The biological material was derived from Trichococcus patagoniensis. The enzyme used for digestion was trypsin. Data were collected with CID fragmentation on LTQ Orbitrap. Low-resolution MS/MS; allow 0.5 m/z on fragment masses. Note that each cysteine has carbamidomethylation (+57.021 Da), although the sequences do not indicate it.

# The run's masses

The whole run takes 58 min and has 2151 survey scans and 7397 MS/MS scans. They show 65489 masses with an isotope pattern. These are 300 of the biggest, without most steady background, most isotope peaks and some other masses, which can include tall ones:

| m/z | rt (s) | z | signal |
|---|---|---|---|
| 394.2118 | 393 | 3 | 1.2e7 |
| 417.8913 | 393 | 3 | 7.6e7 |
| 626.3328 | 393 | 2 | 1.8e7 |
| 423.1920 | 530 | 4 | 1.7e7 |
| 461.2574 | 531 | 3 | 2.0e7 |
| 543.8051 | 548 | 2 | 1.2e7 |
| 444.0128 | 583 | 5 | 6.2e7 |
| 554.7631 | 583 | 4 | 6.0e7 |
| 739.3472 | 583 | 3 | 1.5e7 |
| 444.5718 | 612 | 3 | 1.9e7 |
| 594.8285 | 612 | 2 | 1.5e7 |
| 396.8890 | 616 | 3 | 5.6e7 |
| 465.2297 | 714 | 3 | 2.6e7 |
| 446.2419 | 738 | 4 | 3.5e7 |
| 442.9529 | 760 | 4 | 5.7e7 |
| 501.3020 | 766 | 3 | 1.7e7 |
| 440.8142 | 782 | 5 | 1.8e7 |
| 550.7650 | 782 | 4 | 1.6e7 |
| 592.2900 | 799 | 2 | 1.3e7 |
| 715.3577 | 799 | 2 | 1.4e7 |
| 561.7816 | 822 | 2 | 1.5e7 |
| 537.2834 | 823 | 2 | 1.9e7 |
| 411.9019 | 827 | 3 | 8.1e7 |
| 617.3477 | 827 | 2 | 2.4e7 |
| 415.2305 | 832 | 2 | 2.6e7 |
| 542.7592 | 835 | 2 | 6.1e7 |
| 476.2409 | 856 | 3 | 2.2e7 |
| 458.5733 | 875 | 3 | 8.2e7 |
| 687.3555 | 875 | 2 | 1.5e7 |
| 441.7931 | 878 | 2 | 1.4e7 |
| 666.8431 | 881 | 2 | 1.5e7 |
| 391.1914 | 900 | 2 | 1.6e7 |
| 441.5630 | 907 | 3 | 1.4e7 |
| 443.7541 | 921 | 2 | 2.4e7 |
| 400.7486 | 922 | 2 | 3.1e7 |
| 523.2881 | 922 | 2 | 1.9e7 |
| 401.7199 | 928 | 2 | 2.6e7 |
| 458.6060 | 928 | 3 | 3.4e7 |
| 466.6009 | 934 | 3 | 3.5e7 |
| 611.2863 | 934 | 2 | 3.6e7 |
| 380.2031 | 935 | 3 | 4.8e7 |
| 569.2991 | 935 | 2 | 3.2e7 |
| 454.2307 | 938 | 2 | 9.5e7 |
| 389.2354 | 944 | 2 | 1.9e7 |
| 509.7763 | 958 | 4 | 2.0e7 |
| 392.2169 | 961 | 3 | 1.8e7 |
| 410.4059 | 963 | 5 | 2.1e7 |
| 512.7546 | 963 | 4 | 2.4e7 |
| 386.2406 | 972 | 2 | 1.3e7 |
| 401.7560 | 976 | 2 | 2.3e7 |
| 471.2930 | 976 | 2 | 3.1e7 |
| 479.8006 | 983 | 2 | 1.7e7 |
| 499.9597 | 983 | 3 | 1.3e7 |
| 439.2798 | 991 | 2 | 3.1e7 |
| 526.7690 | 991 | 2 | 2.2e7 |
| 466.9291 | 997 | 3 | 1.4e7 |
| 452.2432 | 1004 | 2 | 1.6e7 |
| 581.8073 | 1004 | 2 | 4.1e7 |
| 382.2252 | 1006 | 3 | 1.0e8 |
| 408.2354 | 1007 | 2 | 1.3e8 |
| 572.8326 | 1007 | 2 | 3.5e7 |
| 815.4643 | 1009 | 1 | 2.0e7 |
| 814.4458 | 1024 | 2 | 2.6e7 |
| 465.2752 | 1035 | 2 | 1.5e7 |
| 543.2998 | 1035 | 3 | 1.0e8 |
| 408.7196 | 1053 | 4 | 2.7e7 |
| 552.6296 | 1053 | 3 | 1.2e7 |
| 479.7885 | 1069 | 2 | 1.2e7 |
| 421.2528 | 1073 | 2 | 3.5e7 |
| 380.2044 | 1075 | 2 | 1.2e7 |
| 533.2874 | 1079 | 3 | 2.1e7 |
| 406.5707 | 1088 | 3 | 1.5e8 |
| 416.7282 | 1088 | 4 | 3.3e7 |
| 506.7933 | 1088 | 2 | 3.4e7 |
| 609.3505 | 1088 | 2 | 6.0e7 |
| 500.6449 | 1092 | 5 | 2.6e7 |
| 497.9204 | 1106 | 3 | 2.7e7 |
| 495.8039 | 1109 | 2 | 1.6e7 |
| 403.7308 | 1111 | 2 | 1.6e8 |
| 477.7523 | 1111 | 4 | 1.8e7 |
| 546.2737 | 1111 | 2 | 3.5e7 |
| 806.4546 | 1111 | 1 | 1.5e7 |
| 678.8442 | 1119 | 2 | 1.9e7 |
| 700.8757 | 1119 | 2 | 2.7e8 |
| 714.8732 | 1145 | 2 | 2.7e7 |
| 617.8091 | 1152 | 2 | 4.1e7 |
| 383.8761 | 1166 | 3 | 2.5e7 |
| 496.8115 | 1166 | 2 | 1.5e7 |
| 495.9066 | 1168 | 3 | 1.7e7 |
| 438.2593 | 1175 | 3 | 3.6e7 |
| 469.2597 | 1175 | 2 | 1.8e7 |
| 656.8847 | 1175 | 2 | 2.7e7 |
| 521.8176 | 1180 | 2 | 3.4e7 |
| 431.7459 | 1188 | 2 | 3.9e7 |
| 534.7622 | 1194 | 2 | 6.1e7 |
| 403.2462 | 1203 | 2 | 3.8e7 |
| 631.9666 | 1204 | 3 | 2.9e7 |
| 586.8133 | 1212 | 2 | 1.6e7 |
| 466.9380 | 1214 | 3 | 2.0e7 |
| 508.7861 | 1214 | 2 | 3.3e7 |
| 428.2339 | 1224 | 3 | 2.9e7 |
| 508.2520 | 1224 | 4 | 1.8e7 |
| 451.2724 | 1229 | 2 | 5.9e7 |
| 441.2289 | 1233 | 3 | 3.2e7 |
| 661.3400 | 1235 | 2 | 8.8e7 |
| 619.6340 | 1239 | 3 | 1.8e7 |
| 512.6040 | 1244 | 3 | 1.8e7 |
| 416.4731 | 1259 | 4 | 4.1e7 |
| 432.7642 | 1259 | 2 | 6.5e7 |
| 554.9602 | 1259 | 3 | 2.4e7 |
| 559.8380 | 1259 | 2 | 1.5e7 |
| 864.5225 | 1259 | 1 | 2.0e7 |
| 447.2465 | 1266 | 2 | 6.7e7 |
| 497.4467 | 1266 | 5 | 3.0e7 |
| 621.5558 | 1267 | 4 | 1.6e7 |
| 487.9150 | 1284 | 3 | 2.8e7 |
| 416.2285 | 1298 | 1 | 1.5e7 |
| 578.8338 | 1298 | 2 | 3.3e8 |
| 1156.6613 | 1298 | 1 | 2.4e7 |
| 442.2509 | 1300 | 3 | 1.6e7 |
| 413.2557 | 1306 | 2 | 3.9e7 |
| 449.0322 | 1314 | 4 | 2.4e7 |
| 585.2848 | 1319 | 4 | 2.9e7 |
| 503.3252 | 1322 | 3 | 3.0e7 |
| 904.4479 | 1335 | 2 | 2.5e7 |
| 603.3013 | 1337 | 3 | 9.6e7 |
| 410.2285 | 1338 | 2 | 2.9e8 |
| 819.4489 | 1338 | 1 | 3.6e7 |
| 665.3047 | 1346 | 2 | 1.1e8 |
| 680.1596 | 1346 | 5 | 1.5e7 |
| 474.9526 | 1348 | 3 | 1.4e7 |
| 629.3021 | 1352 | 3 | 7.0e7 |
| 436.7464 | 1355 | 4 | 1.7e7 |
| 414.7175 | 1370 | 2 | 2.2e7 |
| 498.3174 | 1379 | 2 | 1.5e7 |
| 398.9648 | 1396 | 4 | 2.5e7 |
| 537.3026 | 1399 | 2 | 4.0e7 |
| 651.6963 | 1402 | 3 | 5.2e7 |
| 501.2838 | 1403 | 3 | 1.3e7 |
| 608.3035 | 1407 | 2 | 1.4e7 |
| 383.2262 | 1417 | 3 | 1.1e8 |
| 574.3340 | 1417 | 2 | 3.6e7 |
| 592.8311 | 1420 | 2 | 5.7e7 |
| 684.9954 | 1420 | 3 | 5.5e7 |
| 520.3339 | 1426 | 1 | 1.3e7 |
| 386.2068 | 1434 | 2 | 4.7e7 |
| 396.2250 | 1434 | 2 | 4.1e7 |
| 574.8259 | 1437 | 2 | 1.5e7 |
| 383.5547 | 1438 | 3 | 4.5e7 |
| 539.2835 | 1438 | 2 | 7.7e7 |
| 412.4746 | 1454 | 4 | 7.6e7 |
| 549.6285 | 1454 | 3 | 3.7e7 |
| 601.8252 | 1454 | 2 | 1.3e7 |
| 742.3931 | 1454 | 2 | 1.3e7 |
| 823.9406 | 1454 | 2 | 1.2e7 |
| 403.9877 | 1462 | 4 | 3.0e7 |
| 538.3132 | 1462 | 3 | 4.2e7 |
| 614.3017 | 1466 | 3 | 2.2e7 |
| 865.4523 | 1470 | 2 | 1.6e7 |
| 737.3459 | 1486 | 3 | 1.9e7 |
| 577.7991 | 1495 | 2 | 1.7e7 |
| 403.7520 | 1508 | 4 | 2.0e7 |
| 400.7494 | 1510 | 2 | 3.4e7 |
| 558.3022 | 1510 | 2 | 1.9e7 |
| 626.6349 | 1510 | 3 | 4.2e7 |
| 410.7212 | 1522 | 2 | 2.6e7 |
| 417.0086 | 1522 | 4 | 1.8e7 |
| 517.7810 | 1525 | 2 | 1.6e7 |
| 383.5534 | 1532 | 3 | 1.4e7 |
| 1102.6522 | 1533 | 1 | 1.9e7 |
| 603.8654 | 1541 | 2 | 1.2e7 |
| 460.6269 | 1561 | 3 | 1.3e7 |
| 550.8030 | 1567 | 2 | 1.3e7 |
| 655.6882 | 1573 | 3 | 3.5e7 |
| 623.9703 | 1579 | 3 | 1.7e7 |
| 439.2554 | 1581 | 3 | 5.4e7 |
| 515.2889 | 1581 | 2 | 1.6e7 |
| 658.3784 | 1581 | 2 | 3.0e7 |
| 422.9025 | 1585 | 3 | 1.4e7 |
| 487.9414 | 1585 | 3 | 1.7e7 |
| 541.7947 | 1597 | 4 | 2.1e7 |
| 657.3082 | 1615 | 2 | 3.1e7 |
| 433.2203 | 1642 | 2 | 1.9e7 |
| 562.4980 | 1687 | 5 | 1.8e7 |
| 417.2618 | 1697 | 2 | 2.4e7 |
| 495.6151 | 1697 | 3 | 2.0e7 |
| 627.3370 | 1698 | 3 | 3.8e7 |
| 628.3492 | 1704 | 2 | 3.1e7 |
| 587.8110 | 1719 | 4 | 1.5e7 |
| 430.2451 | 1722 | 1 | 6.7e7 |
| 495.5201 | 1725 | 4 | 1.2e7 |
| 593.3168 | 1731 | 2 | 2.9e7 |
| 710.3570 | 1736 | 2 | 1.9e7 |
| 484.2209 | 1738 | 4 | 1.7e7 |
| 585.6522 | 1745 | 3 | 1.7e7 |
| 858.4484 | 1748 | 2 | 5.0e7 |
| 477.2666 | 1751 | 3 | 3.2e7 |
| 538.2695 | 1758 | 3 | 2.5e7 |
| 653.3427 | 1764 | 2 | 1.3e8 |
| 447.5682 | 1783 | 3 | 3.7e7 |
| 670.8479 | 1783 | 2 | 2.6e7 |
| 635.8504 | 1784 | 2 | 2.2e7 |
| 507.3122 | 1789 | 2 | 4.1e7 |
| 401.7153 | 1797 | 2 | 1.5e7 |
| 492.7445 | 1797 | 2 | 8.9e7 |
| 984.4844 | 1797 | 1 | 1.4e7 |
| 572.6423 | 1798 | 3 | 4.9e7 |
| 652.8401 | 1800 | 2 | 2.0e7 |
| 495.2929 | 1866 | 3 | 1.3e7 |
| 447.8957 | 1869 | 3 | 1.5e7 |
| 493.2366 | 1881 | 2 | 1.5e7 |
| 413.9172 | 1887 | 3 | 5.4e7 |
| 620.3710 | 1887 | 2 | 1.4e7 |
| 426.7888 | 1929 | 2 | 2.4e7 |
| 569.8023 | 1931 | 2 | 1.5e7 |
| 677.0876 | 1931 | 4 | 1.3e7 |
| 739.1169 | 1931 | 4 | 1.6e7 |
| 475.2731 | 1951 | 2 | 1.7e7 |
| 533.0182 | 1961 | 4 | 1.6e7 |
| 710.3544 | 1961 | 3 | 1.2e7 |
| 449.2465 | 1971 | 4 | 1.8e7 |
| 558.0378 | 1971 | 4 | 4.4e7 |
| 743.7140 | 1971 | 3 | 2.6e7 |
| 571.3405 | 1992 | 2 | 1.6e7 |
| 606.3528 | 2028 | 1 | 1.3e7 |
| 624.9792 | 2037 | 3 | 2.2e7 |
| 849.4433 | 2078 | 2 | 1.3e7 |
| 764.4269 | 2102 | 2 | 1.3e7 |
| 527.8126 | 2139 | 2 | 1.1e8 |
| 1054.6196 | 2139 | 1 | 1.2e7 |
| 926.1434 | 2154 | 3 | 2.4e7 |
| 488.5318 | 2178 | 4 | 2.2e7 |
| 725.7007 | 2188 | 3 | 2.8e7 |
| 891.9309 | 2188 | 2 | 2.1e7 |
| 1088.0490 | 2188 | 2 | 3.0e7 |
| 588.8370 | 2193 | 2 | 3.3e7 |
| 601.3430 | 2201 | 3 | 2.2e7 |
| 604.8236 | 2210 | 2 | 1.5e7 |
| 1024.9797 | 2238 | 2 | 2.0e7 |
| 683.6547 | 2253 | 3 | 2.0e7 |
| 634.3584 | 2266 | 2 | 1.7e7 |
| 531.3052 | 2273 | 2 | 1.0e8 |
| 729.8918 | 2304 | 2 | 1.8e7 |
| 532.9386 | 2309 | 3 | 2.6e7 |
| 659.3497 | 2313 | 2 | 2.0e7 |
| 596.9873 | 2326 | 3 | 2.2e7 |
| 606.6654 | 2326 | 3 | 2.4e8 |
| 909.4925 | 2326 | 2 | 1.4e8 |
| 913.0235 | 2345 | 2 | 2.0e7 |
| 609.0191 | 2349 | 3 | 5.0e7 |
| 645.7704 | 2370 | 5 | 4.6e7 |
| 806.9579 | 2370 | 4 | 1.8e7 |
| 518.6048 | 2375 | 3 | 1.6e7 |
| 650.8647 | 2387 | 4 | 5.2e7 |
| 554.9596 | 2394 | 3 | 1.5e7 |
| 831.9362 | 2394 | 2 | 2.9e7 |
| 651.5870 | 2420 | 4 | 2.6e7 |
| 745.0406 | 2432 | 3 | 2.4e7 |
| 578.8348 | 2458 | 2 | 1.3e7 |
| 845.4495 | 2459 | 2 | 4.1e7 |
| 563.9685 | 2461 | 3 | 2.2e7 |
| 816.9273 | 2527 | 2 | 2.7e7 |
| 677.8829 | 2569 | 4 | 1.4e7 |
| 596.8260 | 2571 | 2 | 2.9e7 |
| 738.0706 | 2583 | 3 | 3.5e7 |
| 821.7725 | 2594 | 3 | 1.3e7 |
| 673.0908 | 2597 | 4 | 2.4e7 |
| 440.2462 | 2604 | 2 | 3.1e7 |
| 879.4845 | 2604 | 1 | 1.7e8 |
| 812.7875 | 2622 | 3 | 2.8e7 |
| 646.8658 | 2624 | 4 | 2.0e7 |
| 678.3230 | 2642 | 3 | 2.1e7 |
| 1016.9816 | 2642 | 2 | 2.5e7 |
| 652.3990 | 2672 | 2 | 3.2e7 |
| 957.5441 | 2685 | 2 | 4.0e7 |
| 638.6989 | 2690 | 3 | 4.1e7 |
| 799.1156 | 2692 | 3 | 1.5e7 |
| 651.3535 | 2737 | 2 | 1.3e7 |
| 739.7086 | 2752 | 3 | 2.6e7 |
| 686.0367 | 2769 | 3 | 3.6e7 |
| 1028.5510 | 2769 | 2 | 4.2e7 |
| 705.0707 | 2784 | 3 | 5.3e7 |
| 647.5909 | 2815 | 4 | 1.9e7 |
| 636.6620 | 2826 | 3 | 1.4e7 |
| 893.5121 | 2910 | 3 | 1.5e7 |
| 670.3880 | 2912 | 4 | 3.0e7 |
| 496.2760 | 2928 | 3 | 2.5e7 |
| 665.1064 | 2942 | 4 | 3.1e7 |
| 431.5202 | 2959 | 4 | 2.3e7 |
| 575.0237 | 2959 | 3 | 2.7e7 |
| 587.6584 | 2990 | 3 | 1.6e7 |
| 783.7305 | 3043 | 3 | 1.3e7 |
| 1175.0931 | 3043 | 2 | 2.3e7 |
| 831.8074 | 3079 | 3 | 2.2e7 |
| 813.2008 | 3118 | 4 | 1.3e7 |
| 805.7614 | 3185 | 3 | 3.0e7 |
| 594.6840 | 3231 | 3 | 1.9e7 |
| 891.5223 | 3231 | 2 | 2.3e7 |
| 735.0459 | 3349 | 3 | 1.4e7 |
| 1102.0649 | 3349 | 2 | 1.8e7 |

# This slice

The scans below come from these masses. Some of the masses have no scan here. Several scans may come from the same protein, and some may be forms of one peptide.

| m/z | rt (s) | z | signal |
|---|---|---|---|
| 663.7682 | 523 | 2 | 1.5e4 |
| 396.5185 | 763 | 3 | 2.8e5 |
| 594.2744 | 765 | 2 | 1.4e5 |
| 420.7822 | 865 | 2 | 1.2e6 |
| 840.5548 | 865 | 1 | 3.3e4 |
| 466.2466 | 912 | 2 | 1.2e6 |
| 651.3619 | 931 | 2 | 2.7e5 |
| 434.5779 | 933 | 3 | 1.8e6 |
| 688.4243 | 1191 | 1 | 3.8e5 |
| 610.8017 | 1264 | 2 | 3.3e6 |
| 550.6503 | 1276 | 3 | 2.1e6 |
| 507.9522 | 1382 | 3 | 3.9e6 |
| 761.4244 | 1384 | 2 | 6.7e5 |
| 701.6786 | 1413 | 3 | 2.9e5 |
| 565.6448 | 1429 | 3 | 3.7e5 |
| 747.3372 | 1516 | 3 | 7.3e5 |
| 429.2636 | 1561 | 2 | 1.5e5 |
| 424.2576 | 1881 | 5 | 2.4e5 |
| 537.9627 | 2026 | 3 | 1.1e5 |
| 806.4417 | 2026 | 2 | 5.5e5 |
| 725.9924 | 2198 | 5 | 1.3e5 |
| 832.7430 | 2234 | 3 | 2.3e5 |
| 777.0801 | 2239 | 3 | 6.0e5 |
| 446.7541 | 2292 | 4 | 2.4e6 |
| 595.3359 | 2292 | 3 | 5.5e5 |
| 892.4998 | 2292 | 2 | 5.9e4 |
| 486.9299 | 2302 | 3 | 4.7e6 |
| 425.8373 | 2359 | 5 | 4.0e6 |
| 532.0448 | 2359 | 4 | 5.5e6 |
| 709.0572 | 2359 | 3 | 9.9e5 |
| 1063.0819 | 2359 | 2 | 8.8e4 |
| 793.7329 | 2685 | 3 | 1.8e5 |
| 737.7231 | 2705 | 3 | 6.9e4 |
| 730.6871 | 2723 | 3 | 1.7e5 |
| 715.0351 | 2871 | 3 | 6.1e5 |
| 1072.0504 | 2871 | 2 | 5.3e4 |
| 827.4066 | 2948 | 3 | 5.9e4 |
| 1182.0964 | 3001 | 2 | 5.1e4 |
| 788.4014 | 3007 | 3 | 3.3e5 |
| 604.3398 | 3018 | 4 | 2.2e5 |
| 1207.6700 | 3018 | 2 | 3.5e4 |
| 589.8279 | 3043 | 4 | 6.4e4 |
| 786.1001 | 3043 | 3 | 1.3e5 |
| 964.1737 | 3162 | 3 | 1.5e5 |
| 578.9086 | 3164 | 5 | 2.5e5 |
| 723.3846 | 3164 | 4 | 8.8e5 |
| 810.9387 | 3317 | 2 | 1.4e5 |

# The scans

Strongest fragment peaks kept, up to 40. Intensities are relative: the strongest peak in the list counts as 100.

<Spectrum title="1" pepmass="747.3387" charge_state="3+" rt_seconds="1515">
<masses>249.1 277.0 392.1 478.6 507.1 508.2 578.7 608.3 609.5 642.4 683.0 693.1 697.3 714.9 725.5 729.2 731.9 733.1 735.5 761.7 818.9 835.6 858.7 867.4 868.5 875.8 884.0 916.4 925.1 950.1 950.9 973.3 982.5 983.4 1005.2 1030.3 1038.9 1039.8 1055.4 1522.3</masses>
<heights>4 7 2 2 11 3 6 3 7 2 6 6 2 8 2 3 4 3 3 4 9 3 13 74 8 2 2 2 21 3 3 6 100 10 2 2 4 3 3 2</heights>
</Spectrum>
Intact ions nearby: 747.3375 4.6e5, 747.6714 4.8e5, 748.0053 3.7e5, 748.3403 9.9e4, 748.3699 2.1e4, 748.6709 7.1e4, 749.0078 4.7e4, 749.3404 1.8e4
Annotation: 609.5 is y11++, 683.0 is y12++, 761.7 is y14++, 818.9 is y15++, 867.4 is y16++, 578.7 is y16+++, 925.1 is y17++, 982.5 is y18++, 1038.9 is y19++, 693.1 is y19+++, 277.0 is b2, 392.1 is b3, 507.1 is b4, 973.3 is y18-H2O++, 249.1 is a2, 858.7 is y16-H2O++ or y16-NH3++, 508.2 is b4 13C
Best match: YLDDPNGTFGGEETIHTM(ox)AR, high

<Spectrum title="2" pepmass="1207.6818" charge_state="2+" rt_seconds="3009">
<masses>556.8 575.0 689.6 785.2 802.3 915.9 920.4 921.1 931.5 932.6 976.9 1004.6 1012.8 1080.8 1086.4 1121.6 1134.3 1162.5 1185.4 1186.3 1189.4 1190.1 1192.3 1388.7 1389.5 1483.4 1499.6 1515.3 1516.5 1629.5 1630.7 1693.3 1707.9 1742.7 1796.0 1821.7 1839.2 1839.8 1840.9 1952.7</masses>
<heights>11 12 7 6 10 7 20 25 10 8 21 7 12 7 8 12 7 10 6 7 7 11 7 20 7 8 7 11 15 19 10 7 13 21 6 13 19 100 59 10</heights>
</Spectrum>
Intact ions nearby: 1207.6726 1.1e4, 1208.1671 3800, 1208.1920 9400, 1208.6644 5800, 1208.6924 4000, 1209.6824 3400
Annotation: 802.3 is y9, 931.5 is y10, 1388.7 is y14, 1516.5 is y15, 1629.5 is y16, 1742.7 is y17, 1839.8 is y18, 920.4 is y18++, 1952.7 is y19, 976.9 is y19++, 1012.8 is y20++, 1086.4 is y21++, 1121.6 is y22++, 575.0 is b6, 1483.4 is b14, 1499.6 is y15-NH3, 1821.7 is y18-H2O, 1389.5 is y14 13C, 1840.9 is y18 13C
Best match: TAAFALPILQNLTEEGTAGKGAIK, very high

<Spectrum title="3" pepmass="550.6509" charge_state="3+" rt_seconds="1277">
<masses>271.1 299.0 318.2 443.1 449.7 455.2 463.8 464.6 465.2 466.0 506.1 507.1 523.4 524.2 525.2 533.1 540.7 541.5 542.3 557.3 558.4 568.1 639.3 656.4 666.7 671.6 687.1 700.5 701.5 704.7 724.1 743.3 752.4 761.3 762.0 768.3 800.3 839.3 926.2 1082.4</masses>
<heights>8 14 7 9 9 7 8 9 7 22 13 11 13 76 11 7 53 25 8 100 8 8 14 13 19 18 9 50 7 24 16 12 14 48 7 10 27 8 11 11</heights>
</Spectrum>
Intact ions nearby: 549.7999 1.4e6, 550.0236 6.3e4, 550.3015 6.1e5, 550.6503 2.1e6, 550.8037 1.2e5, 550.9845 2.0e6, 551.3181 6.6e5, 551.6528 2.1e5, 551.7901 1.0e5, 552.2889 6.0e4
Annotation: 318.2 is y3, 568.1 is y5, 639.3 is y6, 768.3 is y7, 839.3 is y8, 926.2 is y9, 463.8 is y9++, 704.7 is y14++, 761.3 is y15++, 506.1 is b10++, 1082.4 is b11, 666.7 is b13++, 465.2 is b4-H2O, 743.3 is b15-H2O++, 752.4 is b15++ or y15-H2O++
Best match: KLLQAGLSAEAIHGNK, very high

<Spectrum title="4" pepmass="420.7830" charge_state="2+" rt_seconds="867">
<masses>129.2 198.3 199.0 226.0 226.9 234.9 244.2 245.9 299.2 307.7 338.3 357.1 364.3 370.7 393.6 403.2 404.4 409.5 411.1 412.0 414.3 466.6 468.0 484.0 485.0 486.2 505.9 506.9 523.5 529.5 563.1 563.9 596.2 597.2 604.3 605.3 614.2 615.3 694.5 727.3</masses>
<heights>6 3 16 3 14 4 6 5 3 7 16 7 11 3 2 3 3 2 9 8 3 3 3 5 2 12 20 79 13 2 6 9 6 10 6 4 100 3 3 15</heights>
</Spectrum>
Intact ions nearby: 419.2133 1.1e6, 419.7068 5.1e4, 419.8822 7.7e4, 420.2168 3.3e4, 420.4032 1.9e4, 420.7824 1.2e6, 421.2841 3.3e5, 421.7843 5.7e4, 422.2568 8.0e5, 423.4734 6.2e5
Annotation: 244.2 is y2, 357.1 is y3, 486.2 is y4, 614.2 is y5, 307.7 is y5++, 727.3 is y6, 364.3 is y6++, 597.2 is b5, 694.5 is b6, 226.0 is y2-H2O, 596.2 is y5-H2O, 338.3 is b3-NH3, 199.0 is a2, 226.9 is b2 or y2-NH3, 615.3 is y5 13C
Best match: IIKELPK, very high

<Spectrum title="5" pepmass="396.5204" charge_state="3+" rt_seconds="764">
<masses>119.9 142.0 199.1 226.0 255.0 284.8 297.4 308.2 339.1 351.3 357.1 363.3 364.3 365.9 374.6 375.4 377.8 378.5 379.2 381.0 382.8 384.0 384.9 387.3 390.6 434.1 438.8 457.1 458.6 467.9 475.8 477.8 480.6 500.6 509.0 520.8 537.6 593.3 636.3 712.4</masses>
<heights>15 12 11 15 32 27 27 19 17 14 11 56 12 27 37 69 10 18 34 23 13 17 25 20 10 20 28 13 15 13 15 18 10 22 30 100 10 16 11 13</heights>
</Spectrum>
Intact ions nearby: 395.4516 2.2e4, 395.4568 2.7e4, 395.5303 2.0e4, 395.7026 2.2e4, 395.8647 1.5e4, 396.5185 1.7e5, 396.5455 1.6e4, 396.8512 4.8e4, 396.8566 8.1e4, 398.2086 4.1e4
Annotation: 363.3 is y3, 636.3 is y5, 520.8 is y8++, 712.4 is b5, 457.1 is y7++ or b7++, 390.6 is precursor-H2O+++, 364.3 is y3 13C
Best match: FKEM(ox)CLSEK, very high

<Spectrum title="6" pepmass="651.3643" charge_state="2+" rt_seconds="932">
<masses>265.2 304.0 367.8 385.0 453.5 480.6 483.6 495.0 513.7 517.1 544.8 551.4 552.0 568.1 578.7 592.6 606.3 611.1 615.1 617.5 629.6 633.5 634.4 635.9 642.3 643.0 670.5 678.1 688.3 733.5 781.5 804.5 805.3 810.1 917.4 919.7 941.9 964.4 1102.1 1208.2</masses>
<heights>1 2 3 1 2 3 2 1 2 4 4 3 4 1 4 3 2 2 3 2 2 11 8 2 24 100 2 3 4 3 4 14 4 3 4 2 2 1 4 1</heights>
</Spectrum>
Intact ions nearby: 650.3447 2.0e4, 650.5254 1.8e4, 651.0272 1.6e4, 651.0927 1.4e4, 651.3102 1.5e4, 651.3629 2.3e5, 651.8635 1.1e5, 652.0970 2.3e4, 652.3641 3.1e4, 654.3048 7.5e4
Annotation: 517.1 is y4, 733.5 is y6, 804.5 is y7, 917.4 is y8, 551.4 is b6-H2O, 642.3 is precursor-H2O++, 805.3 is y7 13C
Best match: QANAIASETLKR, very high

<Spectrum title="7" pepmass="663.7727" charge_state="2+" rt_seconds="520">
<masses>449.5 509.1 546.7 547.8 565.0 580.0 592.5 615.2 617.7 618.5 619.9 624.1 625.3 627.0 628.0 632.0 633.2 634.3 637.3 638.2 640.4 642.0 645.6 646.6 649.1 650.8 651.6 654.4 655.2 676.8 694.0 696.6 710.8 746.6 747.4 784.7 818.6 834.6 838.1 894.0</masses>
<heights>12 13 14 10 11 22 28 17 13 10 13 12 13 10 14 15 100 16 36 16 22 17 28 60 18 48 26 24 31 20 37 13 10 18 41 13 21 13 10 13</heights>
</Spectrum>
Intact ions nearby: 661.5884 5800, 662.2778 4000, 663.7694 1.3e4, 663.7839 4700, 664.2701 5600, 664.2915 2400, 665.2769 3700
Annotation: 633.2 is y5, 747.4 is y6, 546.7 is y9++, 509.1 is b4, 580.0 is b5, 694.0 is b6, 634.3 is y5 13C
Best match: YANCANPSCNR, very high

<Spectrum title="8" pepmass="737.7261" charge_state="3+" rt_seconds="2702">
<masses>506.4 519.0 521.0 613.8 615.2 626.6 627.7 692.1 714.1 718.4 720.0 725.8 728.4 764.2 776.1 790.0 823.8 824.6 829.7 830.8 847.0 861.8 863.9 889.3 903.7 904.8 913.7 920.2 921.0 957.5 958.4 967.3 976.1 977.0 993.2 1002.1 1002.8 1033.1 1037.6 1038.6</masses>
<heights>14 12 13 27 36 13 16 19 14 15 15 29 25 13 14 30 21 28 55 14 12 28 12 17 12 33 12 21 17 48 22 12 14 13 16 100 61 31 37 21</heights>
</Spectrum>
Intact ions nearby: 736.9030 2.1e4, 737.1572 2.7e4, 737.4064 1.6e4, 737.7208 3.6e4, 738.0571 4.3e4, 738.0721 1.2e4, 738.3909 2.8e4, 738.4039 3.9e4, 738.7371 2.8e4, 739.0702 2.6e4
Annotation: 615.2 is y5, 728.4 is y6, 829.7 is y7, 957.5 is y8, 1002.1 is y16++, 1037.6 is y17++, 627.7 is b10++, 1033.1 is b17++, 790.0 is b13-H2O++, 692.1 is b11++ or y17+++, 830.8 is y7 13C, 958.4 is y8 13C
Best match: HAYFSKYDEIQTIINQLK, very high

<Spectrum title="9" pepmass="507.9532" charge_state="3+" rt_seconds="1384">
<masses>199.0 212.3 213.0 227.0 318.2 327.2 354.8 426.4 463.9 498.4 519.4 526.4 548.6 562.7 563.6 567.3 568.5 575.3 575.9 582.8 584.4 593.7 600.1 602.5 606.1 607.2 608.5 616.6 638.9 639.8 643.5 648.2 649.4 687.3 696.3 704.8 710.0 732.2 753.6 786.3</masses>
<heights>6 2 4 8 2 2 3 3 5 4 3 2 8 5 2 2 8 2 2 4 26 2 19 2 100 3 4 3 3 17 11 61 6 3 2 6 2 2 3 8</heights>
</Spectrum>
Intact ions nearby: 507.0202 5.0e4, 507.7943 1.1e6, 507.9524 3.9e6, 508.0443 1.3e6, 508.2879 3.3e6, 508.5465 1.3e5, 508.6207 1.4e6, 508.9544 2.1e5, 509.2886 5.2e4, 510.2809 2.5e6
Annotation: 568.5 is y5, 463.9 is y9++, 584.4 is y12++, 648.2 is y13++, 426.4 is b4
Best match: LLQAGLSAEAIHGNK, very high

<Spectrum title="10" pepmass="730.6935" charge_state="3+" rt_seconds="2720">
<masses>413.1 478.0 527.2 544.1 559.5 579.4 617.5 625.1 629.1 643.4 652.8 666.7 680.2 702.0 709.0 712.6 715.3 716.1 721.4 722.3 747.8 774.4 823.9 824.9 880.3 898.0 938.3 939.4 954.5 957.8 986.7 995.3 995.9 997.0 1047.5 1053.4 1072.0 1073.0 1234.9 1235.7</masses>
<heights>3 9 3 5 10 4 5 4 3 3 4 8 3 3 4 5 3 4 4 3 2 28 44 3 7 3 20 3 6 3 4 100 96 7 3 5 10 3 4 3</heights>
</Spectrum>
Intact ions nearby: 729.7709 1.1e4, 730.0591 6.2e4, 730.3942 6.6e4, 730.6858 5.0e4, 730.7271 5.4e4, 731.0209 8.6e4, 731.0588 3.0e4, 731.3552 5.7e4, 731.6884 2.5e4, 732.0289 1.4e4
Annotation: 579.4 is y11++, 652.8 is y12++, 774.4 is y14++, 823.9 is y15++, 938.3 is y17++, 995.3 is y18++, 643.4 is b6, 413.1 is b4-H2O
Best match: SIDDLVNEFAGSGYGNFKEK, high

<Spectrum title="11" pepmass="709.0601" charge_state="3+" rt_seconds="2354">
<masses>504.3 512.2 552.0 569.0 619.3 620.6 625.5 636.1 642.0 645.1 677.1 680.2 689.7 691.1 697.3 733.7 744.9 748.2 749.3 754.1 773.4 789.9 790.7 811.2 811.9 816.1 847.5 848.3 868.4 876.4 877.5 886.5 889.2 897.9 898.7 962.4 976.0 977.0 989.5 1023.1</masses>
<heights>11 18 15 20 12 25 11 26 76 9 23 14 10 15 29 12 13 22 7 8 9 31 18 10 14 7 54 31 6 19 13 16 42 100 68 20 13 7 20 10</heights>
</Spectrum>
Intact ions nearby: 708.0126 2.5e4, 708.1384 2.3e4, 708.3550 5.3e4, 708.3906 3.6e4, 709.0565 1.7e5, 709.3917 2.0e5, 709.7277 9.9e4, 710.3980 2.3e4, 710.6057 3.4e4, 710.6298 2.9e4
Annotation: 504.3 is y4, 619.3 is y5, 748.2 is y6, 876.4 is y7, 989.5 is y8, 552.0 is y9++, 620.6 is y10++, 677.1 is y11++, 733.7 is y12++, 789.9 is y13++, 847.5 is y14++, 897.9 is y15++, 962.4 is y16++, 642.0 is y16+++, 773.4 is b7, 886.5 is b8, 512.2 is b9++, 569.0 is b10++, 625.5 is b11++, 689.7 is b12++, 754.1 is b13++, 976.0 is b17++, 868.4 is b8-H2O, 749.3 is y6 13C, 877.5 is y7 13C
Best match: SDKTDLLIHLLKEDTVER, very high

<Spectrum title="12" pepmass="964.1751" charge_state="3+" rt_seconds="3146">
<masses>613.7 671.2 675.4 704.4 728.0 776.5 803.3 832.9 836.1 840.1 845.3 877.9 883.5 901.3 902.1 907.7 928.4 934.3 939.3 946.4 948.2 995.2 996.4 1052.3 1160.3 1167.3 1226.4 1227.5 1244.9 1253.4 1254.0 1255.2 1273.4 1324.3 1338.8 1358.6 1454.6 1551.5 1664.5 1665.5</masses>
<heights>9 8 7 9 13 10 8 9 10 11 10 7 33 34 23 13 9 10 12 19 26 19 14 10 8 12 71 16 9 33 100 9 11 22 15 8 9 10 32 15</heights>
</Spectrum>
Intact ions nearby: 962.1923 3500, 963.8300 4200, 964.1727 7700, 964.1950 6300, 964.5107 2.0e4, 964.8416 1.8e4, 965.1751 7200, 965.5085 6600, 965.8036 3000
Annotation: 901.3 is y7, 1226.4 is y10, 613.7 is y10++, 1454.6 is y12, 728.0 is y12++, 1254.0 is y21++, 836.1 is y21+++, 948.2 is b9, 1160.3 is b11, 1273.4 is b12, 1551.5 is b14, 776.5 is b14++, 1664.5 is b15, 832.9 is b15++, 946.4 is b17++, 995.2 is b18++, 1358.6 is b24++, 902.1 is y7 13C, 1227.5 is y10 13C, 1665.5 is b15 13C
Best match: GIDVPELSHVILYDLPEVPETYVHR, high

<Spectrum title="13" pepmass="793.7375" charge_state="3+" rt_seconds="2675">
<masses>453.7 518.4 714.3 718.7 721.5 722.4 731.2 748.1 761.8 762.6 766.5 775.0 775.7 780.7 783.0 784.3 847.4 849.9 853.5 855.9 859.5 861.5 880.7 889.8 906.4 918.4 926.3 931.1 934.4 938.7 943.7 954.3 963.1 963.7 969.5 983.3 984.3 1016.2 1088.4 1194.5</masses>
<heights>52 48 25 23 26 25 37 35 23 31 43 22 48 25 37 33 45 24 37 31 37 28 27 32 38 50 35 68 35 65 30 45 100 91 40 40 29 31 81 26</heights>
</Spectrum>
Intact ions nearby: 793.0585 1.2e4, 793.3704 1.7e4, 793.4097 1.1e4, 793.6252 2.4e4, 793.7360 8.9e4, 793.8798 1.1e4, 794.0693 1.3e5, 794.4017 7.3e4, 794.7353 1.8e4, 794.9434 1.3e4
Annotation: 518.4 is y5, 847.4 is y8, 918.4 is y9, 963.7 is y18++, 731.2 is b14++, 880.7 is b17++, 1088.4 is b21++, 714.3 is y7-H2O
Best match: IGLAVPAYM(ox)DVDSIADLTDQAGK, low

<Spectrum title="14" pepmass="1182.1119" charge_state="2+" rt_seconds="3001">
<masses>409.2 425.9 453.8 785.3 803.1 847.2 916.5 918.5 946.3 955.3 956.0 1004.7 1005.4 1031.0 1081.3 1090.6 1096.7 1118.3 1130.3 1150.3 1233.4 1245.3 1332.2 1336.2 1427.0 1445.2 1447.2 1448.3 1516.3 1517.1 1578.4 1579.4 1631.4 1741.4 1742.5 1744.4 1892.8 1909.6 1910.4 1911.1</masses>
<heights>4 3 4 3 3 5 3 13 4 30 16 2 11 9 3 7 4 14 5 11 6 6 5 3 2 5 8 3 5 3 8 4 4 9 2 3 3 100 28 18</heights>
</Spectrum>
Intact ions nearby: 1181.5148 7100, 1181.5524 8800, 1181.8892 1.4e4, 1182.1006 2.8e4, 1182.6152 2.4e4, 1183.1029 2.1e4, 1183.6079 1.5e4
Annotation: 847.2 is y8, 1118.3 is y11, 1233.4 is y12, 1447.2 is y14, 1578.4 is y15, 1741.4 is y16, 1909.6 is y18, 955.3 is y18++, 1005.4 is y19++, 1096.7 is y21++, 785.3 is b8, 1130.3 is b11, 1245.3 is b12, 1516.3 is b15, 1631.4 is b16, 1744.4 is b17, 946.3 is y18-H2O++, 425.9 is a5, 1031.0 is y10 or b10, 1448.3 is y14 13C, 1579.4 is y15 13C, 1742.5 is y16 13C
Best match: IGLAVPAYMDVDSIADLTDQAGK, high

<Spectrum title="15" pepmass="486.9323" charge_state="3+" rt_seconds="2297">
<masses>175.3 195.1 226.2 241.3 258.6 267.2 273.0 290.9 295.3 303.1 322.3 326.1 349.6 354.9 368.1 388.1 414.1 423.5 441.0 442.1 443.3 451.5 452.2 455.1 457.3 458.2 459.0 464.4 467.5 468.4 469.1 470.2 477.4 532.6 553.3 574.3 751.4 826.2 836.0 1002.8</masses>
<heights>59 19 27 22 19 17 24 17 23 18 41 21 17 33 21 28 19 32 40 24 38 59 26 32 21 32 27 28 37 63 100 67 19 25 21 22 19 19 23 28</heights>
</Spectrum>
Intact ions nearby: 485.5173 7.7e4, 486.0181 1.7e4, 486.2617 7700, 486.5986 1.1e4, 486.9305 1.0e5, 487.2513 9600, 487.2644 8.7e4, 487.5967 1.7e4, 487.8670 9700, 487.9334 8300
Annotation: none
Best match: unassigned

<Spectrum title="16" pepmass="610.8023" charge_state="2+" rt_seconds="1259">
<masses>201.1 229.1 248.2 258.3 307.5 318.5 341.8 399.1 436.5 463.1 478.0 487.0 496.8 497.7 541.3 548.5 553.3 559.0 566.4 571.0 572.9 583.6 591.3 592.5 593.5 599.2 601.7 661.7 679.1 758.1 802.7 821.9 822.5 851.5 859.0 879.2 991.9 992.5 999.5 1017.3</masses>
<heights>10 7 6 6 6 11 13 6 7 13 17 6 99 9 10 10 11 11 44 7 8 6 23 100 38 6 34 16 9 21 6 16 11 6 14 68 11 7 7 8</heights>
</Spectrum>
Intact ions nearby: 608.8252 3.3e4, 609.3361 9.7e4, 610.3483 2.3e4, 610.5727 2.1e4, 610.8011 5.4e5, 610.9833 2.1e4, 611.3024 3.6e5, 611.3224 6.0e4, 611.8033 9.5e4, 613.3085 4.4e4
Annotation: 463.1 is y5, 591.3 is y6, 821.9 is y8, 879.2 is y9, 992.5 is y10, 496.8 is y10++, 553.3 is y11++, 229.1 is b2, 341.8 is b3, 399.1 is b4, 559.0 is b5, 758.1 is b7, 859.0 is b8, 1017.3 is b10, 201.1 is a2, 601.7 is precursor-H2O++
Best match: DLLGCAQTGTGK, very high

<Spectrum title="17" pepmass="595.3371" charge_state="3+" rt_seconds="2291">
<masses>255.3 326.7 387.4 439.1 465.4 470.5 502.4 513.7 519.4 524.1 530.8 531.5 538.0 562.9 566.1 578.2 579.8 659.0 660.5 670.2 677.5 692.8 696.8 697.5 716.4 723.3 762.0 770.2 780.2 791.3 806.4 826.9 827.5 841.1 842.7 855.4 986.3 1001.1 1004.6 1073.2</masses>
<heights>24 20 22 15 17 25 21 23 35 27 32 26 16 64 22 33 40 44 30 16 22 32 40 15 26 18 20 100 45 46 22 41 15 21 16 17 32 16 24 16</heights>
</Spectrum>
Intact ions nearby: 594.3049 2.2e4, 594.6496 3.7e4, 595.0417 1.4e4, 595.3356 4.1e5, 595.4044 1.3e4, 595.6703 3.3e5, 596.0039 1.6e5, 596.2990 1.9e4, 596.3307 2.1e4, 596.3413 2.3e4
Annotation: 780.2 is y6, 696.8 is y11++, 770.2 is y12++, 826.9 is y13++, 1004.6 is b8, 692.8 is b11++
Best match: MLFKELELNQHLLR, very high

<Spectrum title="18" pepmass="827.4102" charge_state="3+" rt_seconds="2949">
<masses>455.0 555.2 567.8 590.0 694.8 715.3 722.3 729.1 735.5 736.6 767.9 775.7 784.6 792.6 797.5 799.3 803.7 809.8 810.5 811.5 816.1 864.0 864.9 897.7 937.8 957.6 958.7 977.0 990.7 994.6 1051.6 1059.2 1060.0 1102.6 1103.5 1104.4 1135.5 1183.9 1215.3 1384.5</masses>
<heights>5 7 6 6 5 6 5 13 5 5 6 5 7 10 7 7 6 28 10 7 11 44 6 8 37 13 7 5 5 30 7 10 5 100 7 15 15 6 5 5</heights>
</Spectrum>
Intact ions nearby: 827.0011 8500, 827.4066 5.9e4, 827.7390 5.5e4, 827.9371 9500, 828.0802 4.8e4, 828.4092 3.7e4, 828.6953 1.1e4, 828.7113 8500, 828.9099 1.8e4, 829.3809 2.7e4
Annotation: 715.3 is y13++, 864.0 is y16++, 937.8 is y17++, 994.6 is y18++, 1059.2 is y19++, 1102.6 is y20++, 735.5 is y20+++, 1051.6 is b9
Best match: LYSENFPEAGVISFDLADLDHK, high

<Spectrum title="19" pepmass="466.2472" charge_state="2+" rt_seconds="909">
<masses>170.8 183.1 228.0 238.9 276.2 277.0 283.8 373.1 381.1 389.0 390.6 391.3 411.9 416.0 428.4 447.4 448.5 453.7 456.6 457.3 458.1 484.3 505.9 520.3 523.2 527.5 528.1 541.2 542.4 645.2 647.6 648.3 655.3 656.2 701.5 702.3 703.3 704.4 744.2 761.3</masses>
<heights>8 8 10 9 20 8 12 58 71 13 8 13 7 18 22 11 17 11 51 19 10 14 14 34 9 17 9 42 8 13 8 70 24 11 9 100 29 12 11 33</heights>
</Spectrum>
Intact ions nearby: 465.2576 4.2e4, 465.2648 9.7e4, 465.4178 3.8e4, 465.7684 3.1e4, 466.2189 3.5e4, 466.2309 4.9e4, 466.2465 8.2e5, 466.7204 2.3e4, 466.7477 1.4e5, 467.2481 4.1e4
Annotation: 276.2 is y2, 391.3 is y3, 520.3 is y4, 648.3 is y5, 761.3 is y6, 381.1 is y6++, 541.2 is b5, 523.2 is b5-H2O, 457.3 is precursor-H2O++, 542.4 is b5 13C
Best match: GIIQEDTR, very high

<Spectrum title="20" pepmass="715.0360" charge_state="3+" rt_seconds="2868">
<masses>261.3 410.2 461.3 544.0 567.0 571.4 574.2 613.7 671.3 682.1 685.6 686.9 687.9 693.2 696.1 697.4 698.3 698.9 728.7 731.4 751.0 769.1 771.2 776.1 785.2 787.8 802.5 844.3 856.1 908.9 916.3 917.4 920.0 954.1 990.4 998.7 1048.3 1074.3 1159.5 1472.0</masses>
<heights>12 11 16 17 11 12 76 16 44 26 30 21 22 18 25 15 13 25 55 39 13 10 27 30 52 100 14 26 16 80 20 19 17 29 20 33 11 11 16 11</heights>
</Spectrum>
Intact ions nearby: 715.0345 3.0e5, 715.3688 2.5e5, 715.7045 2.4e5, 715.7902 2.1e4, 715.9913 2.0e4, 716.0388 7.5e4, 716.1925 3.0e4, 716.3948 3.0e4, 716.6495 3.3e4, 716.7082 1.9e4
Annotation: 461.3 is y5, 574.2 is y6, 802.5 is y8, 1159.5 is y11, 687.9 is y13++, 731.4 is y14++, 787.8 is y15++, 844.3 is y16++, 908.9 is y17++, 682.1 is b5, 769.1 is b6, 613.7 is b10++, 671.3 is b11++, 728.7 is b12++, 785.2 is b13++, 998.7 is b18++, 571.4 is y11-H2O++
Best match: YYELLSSKELDDILDAGAK, very high

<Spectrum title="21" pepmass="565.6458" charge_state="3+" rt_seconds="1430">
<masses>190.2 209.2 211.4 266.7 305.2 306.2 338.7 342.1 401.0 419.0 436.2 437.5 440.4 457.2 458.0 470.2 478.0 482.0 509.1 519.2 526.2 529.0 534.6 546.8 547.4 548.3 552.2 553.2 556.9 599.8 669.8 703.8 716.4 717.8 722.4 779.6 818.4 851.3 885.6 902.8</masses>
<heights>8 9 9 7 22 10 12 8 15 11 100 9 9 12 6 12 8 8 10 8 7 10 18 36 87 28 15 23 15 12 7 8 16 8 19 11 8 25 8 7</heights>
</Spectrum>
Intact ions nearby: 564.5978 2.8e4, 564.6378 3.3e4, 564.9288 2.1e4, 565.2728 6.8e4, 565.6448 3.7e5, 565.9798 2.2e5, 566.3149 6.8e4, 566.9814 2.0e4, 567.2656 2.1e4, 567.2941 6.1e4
Annotation: none
Best match: unknown

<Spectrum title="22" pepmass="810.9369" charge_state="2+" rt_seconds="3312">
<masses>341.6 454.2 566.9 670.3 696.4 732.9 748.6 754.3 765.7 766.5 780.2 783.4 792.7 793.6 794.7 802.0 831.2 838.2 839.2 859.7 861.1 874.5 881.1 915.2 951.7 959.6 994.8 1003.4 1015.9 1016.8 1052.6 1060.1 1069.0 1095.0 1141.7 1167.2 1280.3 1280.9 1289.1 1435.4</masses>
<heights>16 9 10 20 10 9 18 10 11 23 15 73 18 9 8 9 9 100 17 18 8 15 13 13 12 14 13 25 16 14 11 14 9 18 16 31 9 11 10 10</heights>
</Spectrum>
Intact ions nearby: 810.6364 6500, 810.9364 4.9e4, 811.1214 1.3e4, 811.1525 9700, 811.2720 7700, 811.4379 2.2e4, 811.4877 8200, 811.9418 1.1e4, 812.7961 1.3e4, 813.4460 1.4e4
Annotation: 838.2 is y7, 951.7 is y8, 1052.6 is y9, 1167.2 is y10, 454.2 is b4, 670.3 is b6, 783.4 is b7, 766.5 is b7-NH3, 802.0 is precursor-H2O++, 839.2 is y7 13C
Best match: NLLIDTLPDFFQGK, high

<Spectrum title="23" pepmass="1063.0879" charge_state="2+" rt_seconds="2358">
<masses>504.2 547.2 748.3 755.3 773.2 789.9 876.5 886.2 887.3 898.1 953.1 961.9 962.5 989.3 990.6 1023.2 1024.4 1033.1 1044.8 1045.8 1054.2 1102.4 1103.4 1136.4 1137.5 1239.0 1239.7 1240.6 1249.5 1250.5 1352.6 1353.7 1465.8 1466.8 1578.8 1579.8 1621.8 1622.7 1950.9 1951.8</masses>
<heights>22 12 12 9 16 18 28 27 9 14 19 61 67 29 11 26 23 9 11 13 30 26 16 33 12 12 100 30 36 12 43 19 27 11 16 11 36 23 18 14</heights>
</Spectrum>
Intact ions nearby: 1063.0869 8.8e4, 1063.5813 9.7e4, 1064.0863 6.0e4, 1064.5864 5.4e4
The same neutral mass as scan 11, at another charge and at about the same time. Shared peaks include scan 11's b8, y4, y6, y7, y8, y13++, y15++ and y16++.
Annotation: 504.2 is y4, 748.3 is y6, 876.5 is y7, 989.3 is y8, 1102.4 is y9, 1239.7 is y10, 1352.6 is y11, 1465.8 is y12, 1578.8 is y13, 789.9 is y13++, 898.1 is y15++, 962.5 is y16++, 547.2 is b5, 773.2 is b7, 886.2 is b8, 1023.2 is b9, 1136.4 is b10, 1249.5 is b11, 1621.8 is b14, 1950.9 is b17, 953.1 is y16-H2O++, 755.3 is b7-H2O, 1054.2 is precursor-H2O++, 887.3 is b8 13C, 1103.4 is y9 13C, 1137.5 is b10 13C, 1240.6 is y10 13C, 1250.5 is b11 13C, 1353.7 is y11 13C, 1466.8 is y12 13C, 1579.8 is y13 13C, 1622.7 is b14 13C, 1951.8 is b17 13C
Best match: SDKTDLLIHLLKEDTVER, very high

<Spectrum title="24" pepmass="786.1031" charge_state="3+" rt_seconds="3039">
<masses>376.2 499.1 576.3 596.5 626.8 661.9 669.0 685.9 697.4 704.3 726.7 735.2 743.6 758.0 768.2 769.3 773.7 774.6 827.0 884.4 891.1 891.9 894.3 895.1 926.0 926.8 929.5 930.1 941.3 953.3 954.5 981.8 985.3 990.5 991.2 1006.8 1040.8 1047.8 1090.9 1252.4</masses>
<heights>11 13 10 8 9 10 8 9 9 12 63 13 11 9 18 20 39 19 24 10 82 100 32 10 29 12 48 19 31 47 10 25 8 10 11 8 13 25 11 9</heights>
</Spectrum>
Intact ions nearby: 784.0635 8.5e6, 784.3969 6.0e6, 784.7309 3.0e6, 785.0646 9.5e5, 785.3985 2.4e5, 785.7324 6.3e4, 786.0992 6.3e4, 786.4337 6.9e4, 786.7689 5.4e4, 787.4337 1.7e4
Annotation: 376.2 is y3, 576.3 is y5, 704.3 is y6, 626.8 is b13++, 726.7 is b15++, 827.0 is b17++, 891.1 is b18++, 941.3 is b19++, 991.2 is b20++
Best match: GIELATQAAVKGLAEISQTVNSR, high

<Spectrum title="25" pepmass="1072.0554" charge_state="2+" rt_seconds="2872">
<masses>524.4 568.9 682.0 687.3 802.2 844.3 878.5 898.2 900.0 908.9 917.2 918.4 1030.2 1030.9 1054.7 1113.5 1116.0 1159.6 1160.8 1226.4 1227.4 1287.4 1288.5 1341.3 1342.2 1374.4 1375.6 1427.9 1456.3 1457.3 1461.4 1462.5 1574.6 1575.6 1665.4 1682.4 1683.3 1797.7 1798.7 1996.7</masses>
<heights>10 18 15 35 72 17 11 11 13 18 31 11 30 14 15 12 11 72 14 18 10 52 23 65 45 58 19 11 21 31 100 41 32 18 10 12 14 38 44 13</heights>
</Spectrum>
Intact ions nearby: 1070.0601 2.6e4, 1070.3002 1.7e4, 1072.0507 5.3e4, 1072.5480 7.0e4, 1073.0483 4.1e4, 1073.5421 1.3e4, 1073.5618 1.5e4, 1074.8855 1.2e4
The same neutral mass as scan 20, in a different charge state and at about the same time. Shared peaks include that scan's b5, y8, y11, y16++ and y17++.
Annotation: 687.3 is y7, 802.2 is y8, 917.2 is y9, 1030.2 is y10, 1159.6 is y11, 1287.4 is y12, 1374.4 is y13, 1461.4 is y14, 1574.6 is y15, 844.3 is y16++, 908.9 is y17++, 568.9 is b4, 682.0 is b5, 1226.4 is b10, 1341.3 is b11, 1456.3 is b12, 1682.4 is b14, 1797.7 is b15, 1996.7 is b18, 1665.4 is b14-NH3, 900.0 is y9-NH3 or y17-H2O++, 918.4 is y9 13C, 1160.8 is y11 13C, 1227.4 is b10 13C, 1288.5 is y12 13C, 1342.2 is b11 13C, 1462.5 is y14 13C, 1575.6 is y15 13C, 1683.3 is b14 13C, 1798.7 is b15 13C
Best match: YYELLSSKELDDILDAGAK, very high

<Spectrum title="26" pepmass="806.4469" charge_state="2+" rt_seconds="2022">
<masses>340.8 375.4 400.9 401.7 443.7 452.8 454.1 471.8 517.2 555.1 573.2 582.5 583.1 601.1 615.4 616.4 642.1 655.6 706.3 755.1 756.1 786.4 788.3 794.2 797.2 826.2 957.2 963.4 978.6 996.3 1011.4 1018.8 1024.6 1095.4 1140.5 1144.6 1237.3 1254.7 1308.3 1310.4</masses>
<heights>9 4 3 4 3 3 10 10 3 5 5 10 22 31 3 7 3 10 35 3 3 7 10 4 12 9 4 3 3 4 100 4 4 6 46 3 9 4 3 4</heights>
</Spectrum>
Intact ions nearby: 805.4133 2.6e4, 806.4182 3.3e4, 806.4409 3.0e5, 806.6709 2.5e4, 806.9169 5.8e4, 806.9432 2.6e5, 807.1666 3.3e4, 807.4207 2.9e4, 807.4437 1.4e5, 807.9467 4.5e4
Annotation: 517.2 is y5, 616.4 is y6, 786.4 is y8, 1011.4 is y11, 1140.5 is y12, 1310.4 is y14, 655.6 is y14++, 706.3 is y15++, 471.8 is b5, 601.1 is b6, 755.1 is b8, 826.2 is b9, 996.3 is b11, 1095.4 is b12, 1237.3 is b14, 340.8 is b4-H2O, 454.1 is b5-H2O, 583.1 is b6-H2O, 573.2 is a6, 797.2 is precursor-H2O++
Best match: SITGIEPGAGIVAAAER, very high

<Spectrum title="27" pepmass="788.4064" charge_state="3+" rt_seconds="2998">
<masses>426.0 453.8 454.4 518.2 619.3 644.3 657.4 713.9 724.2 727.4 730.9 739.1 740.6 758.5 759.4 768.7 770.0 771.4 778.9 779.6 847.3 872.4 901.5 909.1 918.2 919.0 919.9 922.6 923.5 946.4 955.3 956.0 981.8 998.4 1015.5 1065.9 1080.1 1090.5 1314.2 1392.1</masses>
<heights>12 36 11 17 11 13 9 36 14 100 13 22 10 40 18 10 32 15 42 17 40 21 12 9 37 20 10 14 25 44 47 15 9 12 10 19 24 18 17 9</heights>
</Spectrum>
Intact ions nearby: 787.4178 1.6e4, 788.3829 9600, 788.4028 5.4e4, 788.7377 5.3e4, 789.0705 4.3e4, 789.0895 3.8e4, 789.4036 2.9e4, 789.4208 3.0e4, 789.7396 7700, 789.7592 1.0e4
Annotation: 518.2 is y5, 619.3 is y6, 847.3 is y8, 918.2 is y9, 724.2 is y14++, 955.3 is y18++, 454.4 is b5, 758.5 is b15++, 923.5 is b18++, 901.5 is y9-NH3, 946.4 is y18-H2O++, 919.0 is y9 13C
Best match: IGLAVPAYMDVDSIADLTDQAGK, high

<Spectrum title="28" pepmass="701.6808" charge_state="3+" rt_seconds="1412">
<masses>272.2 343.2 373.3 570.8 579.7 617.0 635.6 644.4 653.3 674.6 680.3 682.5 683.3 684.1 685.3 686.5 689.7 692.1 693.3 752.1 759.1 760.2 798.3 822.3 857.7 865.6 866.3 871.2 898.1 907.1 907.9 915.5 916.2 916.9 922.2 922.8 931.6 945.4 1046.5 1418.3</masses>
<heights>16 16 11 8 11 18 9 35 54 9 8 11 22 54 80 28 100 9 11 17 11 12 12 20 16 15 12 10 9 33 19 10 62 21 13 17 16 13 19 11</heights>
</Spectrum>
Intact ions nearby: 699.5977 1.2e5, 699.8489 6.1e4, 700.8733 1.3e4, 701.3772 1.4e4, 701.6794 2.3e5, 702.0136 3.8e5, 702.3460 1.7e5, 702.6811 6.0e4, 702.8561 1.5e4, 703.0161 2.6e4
Annotation: 272.2 is y2, 373.3 is y3, 685.3 is y6, 343.2 is y6++, 798.3 is y7, 945.4 is y8, 617.0 is y11++, 871.2 is b7, 579.7 is b10++, 653.3 is b11++, 822.3 is b14++, 866.3 is b15++, 916.2 is b16++, 570.8 is b10-H2O++, 644.4 is b11-H2O++, 686.5 is y6 13C
Best match: QTVHYLETGEM(ox)LPQSTPR, high

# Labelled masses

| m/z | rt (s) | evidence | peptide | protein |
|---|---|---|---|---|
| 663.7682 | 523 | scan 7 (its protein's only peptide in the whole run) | YANCANPSCNR | trhO (rests on one peptide) |
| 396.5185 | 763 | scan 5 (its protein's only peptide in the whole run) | FKEM(ox)CLSEK | nadK (rests on one peptide) |
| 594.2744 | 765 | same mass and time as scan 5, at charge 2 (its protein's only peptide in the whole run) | FKEM(ox)CLSEK | nadK (rests on one peptide) |
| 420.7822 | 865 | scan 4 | IIKELPK | ATP-dependent RNA helicase CshA (A0A2T5IGJ4) |
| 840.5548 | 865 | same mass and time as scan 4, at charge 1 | IIKELPK | ATP-dependent RNA helicase CshA (A0A2T5IGJ4) |
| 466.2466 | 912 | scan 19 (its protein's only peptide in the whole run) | GIIQEDTR | asnS (rests on one peptide) |
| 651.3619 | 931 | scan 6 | QANAIASETLKR | trpS |
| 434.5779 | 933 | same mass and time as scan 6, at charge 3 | QANAIASETLKR | trpS |
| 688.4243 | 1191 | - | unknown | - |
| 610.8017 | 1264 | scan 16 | DLLGCAQTGTGK | ATP-dependent RNA helicase CshA (A0A2T5IGJ4) |
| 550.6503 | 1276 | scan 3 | KLLQAGLSAEAIHGNK | ATP-dependent RNA helicase CshA (A0A2T5IGJ4) |
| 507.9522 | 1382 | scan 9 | LLQAGLSAEAIHGNK | ATP-dependent RNA helicase CshA (A0A2T5IGJ4) |
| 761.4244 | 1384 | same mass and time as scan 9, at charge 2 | LLQAGLSAEAIHGNK | ATP-dependent RNA helicase CshA (A0A2T5IGJ4) |
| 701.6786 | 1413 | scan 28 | QTVHYLETGEM(ox)LPQSTPR | tRNA-dihydrouridine synthase (A0A2T5IPA2) |
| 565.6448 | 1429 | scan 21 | unknown | - |
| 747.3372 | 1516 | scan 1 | YLDDPNGTFGGEETIHTM(ox)AR | Glycine betaine/proline transport system substrate-binding protein (A0A2T5IK12) |
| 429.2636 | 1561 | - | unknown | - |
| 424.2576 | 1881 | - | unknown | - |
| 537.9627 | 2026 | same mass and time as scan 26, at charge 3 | SITGIEPGAGIVAAAER | Glycine betaine/proline transport system substrate-binding protein (A0A2T5IK12) |
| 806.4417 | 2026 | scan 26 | SITGIEPGAGIVAAAER | Glycine betaine/proline transport system substrate-binding protein (A0A2T5IK12) |
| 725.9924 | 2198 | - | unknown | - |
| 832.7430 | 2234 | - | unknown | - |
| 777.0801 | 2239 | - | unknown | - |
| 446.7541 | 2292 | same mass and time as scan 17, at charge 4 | MLFKELELNQHLLR | ATP-dependent RNA helicase CshA (A0A2T5IGJ4) |
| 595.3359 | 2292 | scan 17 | MLFKELELNQHLLR | ATP-dependent RNA helicase CshA (A0A2T5IGJ4) |
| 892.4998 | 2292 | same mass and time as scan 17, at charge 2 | MLFKELELNQHLLR | ATP-dependent RNA helicase CshA (A0A2T5IGJ4) |
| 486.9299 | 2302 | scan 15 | unknown | - |
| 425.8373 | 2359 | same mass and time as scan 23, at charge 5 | SDKTDLLIHLLKEDTVER | ATP-dependent RNA helicase CshA (A0A2T5IGJ4) |
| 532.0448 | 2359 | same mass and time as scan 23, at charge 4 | SDKTDLLIHLLKEDTVER | ATP-dependent RNA helicase CshA (A0A2T5IGJ4) |
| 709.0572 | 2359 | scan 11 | SDKTDLLIHLLKEDTVER | ATP-dependent RNA helicase CshA (A0A2T5IGJ4) |
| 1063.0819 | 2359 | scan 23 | SDKTDLLIHLLKEDTVER | ATP-dependent RNA helicase CshA (A0A2T5IGJ4) |
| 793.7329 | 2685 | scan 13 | IGLAVPAYM(ox)DVDSIADLTDQAGK (uncertain) | Glycine betaine/proline transport system substrate-binding protein (A0A2T5IK12), if the peptide is right |
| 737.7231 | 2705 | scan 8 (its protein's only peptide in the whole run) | HAYFSKYDEIQTIINQLK | hisG (rests on one peptide) |
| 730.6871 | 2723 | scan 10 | SIDDLVNEFAGSGYGNFKEK | trpS |
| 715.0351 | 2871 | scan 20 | YYELLSSKELDDILDAGAK | trpS |
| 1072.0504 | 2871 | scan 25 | YYELLSSKELDDILDAGAK | trpS |
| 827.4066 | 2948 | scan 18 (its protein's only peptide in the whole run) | LYSENFPEAGVISFDLADLDHK | galK (rests on one peptide) |
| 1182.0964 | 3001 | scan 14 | IGLAVPAYMDVDSIADLTDQAGK | Glycine betaine/proline transport system substrate-binding protein (A0A2T5IK12) |
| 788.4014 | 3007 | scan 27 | IGLAVPAYMDVDSIADLTDQAGK | Glycine betaine/proline transport system substrate-binding protein (A0A2T5IK12) |
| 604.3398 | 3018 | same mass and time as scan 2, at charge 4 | TAAFALPILQNLTEEGTAGKGAIK | ATP-dependent RNA helicase CshA (A0A2T5IGJ4) |
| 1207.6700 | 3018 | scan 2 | TAAFALPILQNLTEEGTAGKGAIK | ATP-dependent RNA helicase CshA (A0A2T5IGJ4) |
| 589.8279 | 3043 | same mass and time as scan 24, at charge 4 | GIELATQAAVKGLAEISQTVNSR | groEL |
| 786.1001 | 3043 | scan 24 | GIELATQAAVKGLAEISQTVNSR | groEL |
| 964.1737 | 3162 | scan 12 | GIDVPELSHVILYDLPEVPETYVHR | ATP-dependent RNA helicase CshA (A0A2T5IGJ4) |
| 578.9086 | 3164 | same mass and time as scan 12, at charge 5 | GIDVPELSHVILYDLPEVPETYVHR | ATP-dependent RNA helicase CshA (A0A2T5IGJ4) |
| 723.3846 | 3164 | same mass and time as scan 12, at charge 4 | GIDVPELSHVILYDLPEVPETYVHR | ATP-dependent RNA helicase CshA (A0A2T5IGJ4) |
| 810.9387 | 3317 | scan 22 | NLLIDTLPDFFQGK | fmt |

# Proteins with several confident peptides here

- Scans 1, 14, 26 and 27: 3 peptides of Glycine betaine/proline transport system substrate-binding protein (C8U37_11060, A0A2T5IK12). These scans cover residues 130-169 and 222-241 of its 302 residues. Scan 13 may belong here too.
- Scans 2, 3, 4, 9, 11, 12, 16, 17 and 23: 8 peptides of ATP-dependent RNA helicase CshA (C8U37_11537, A0A2T5IGJ4). These scans cover residues 1-14, 40-75, 171-177, 228-245, 262-277 and 306-330 of its 427 residues.
- Scans 6, 10, 20 and 25: 3 peptides of Tryptophan--tRNA ligase (trpS, A0A2T5IQZ5). These scans cover residues 256-275 and 291-321 of its 330 residues.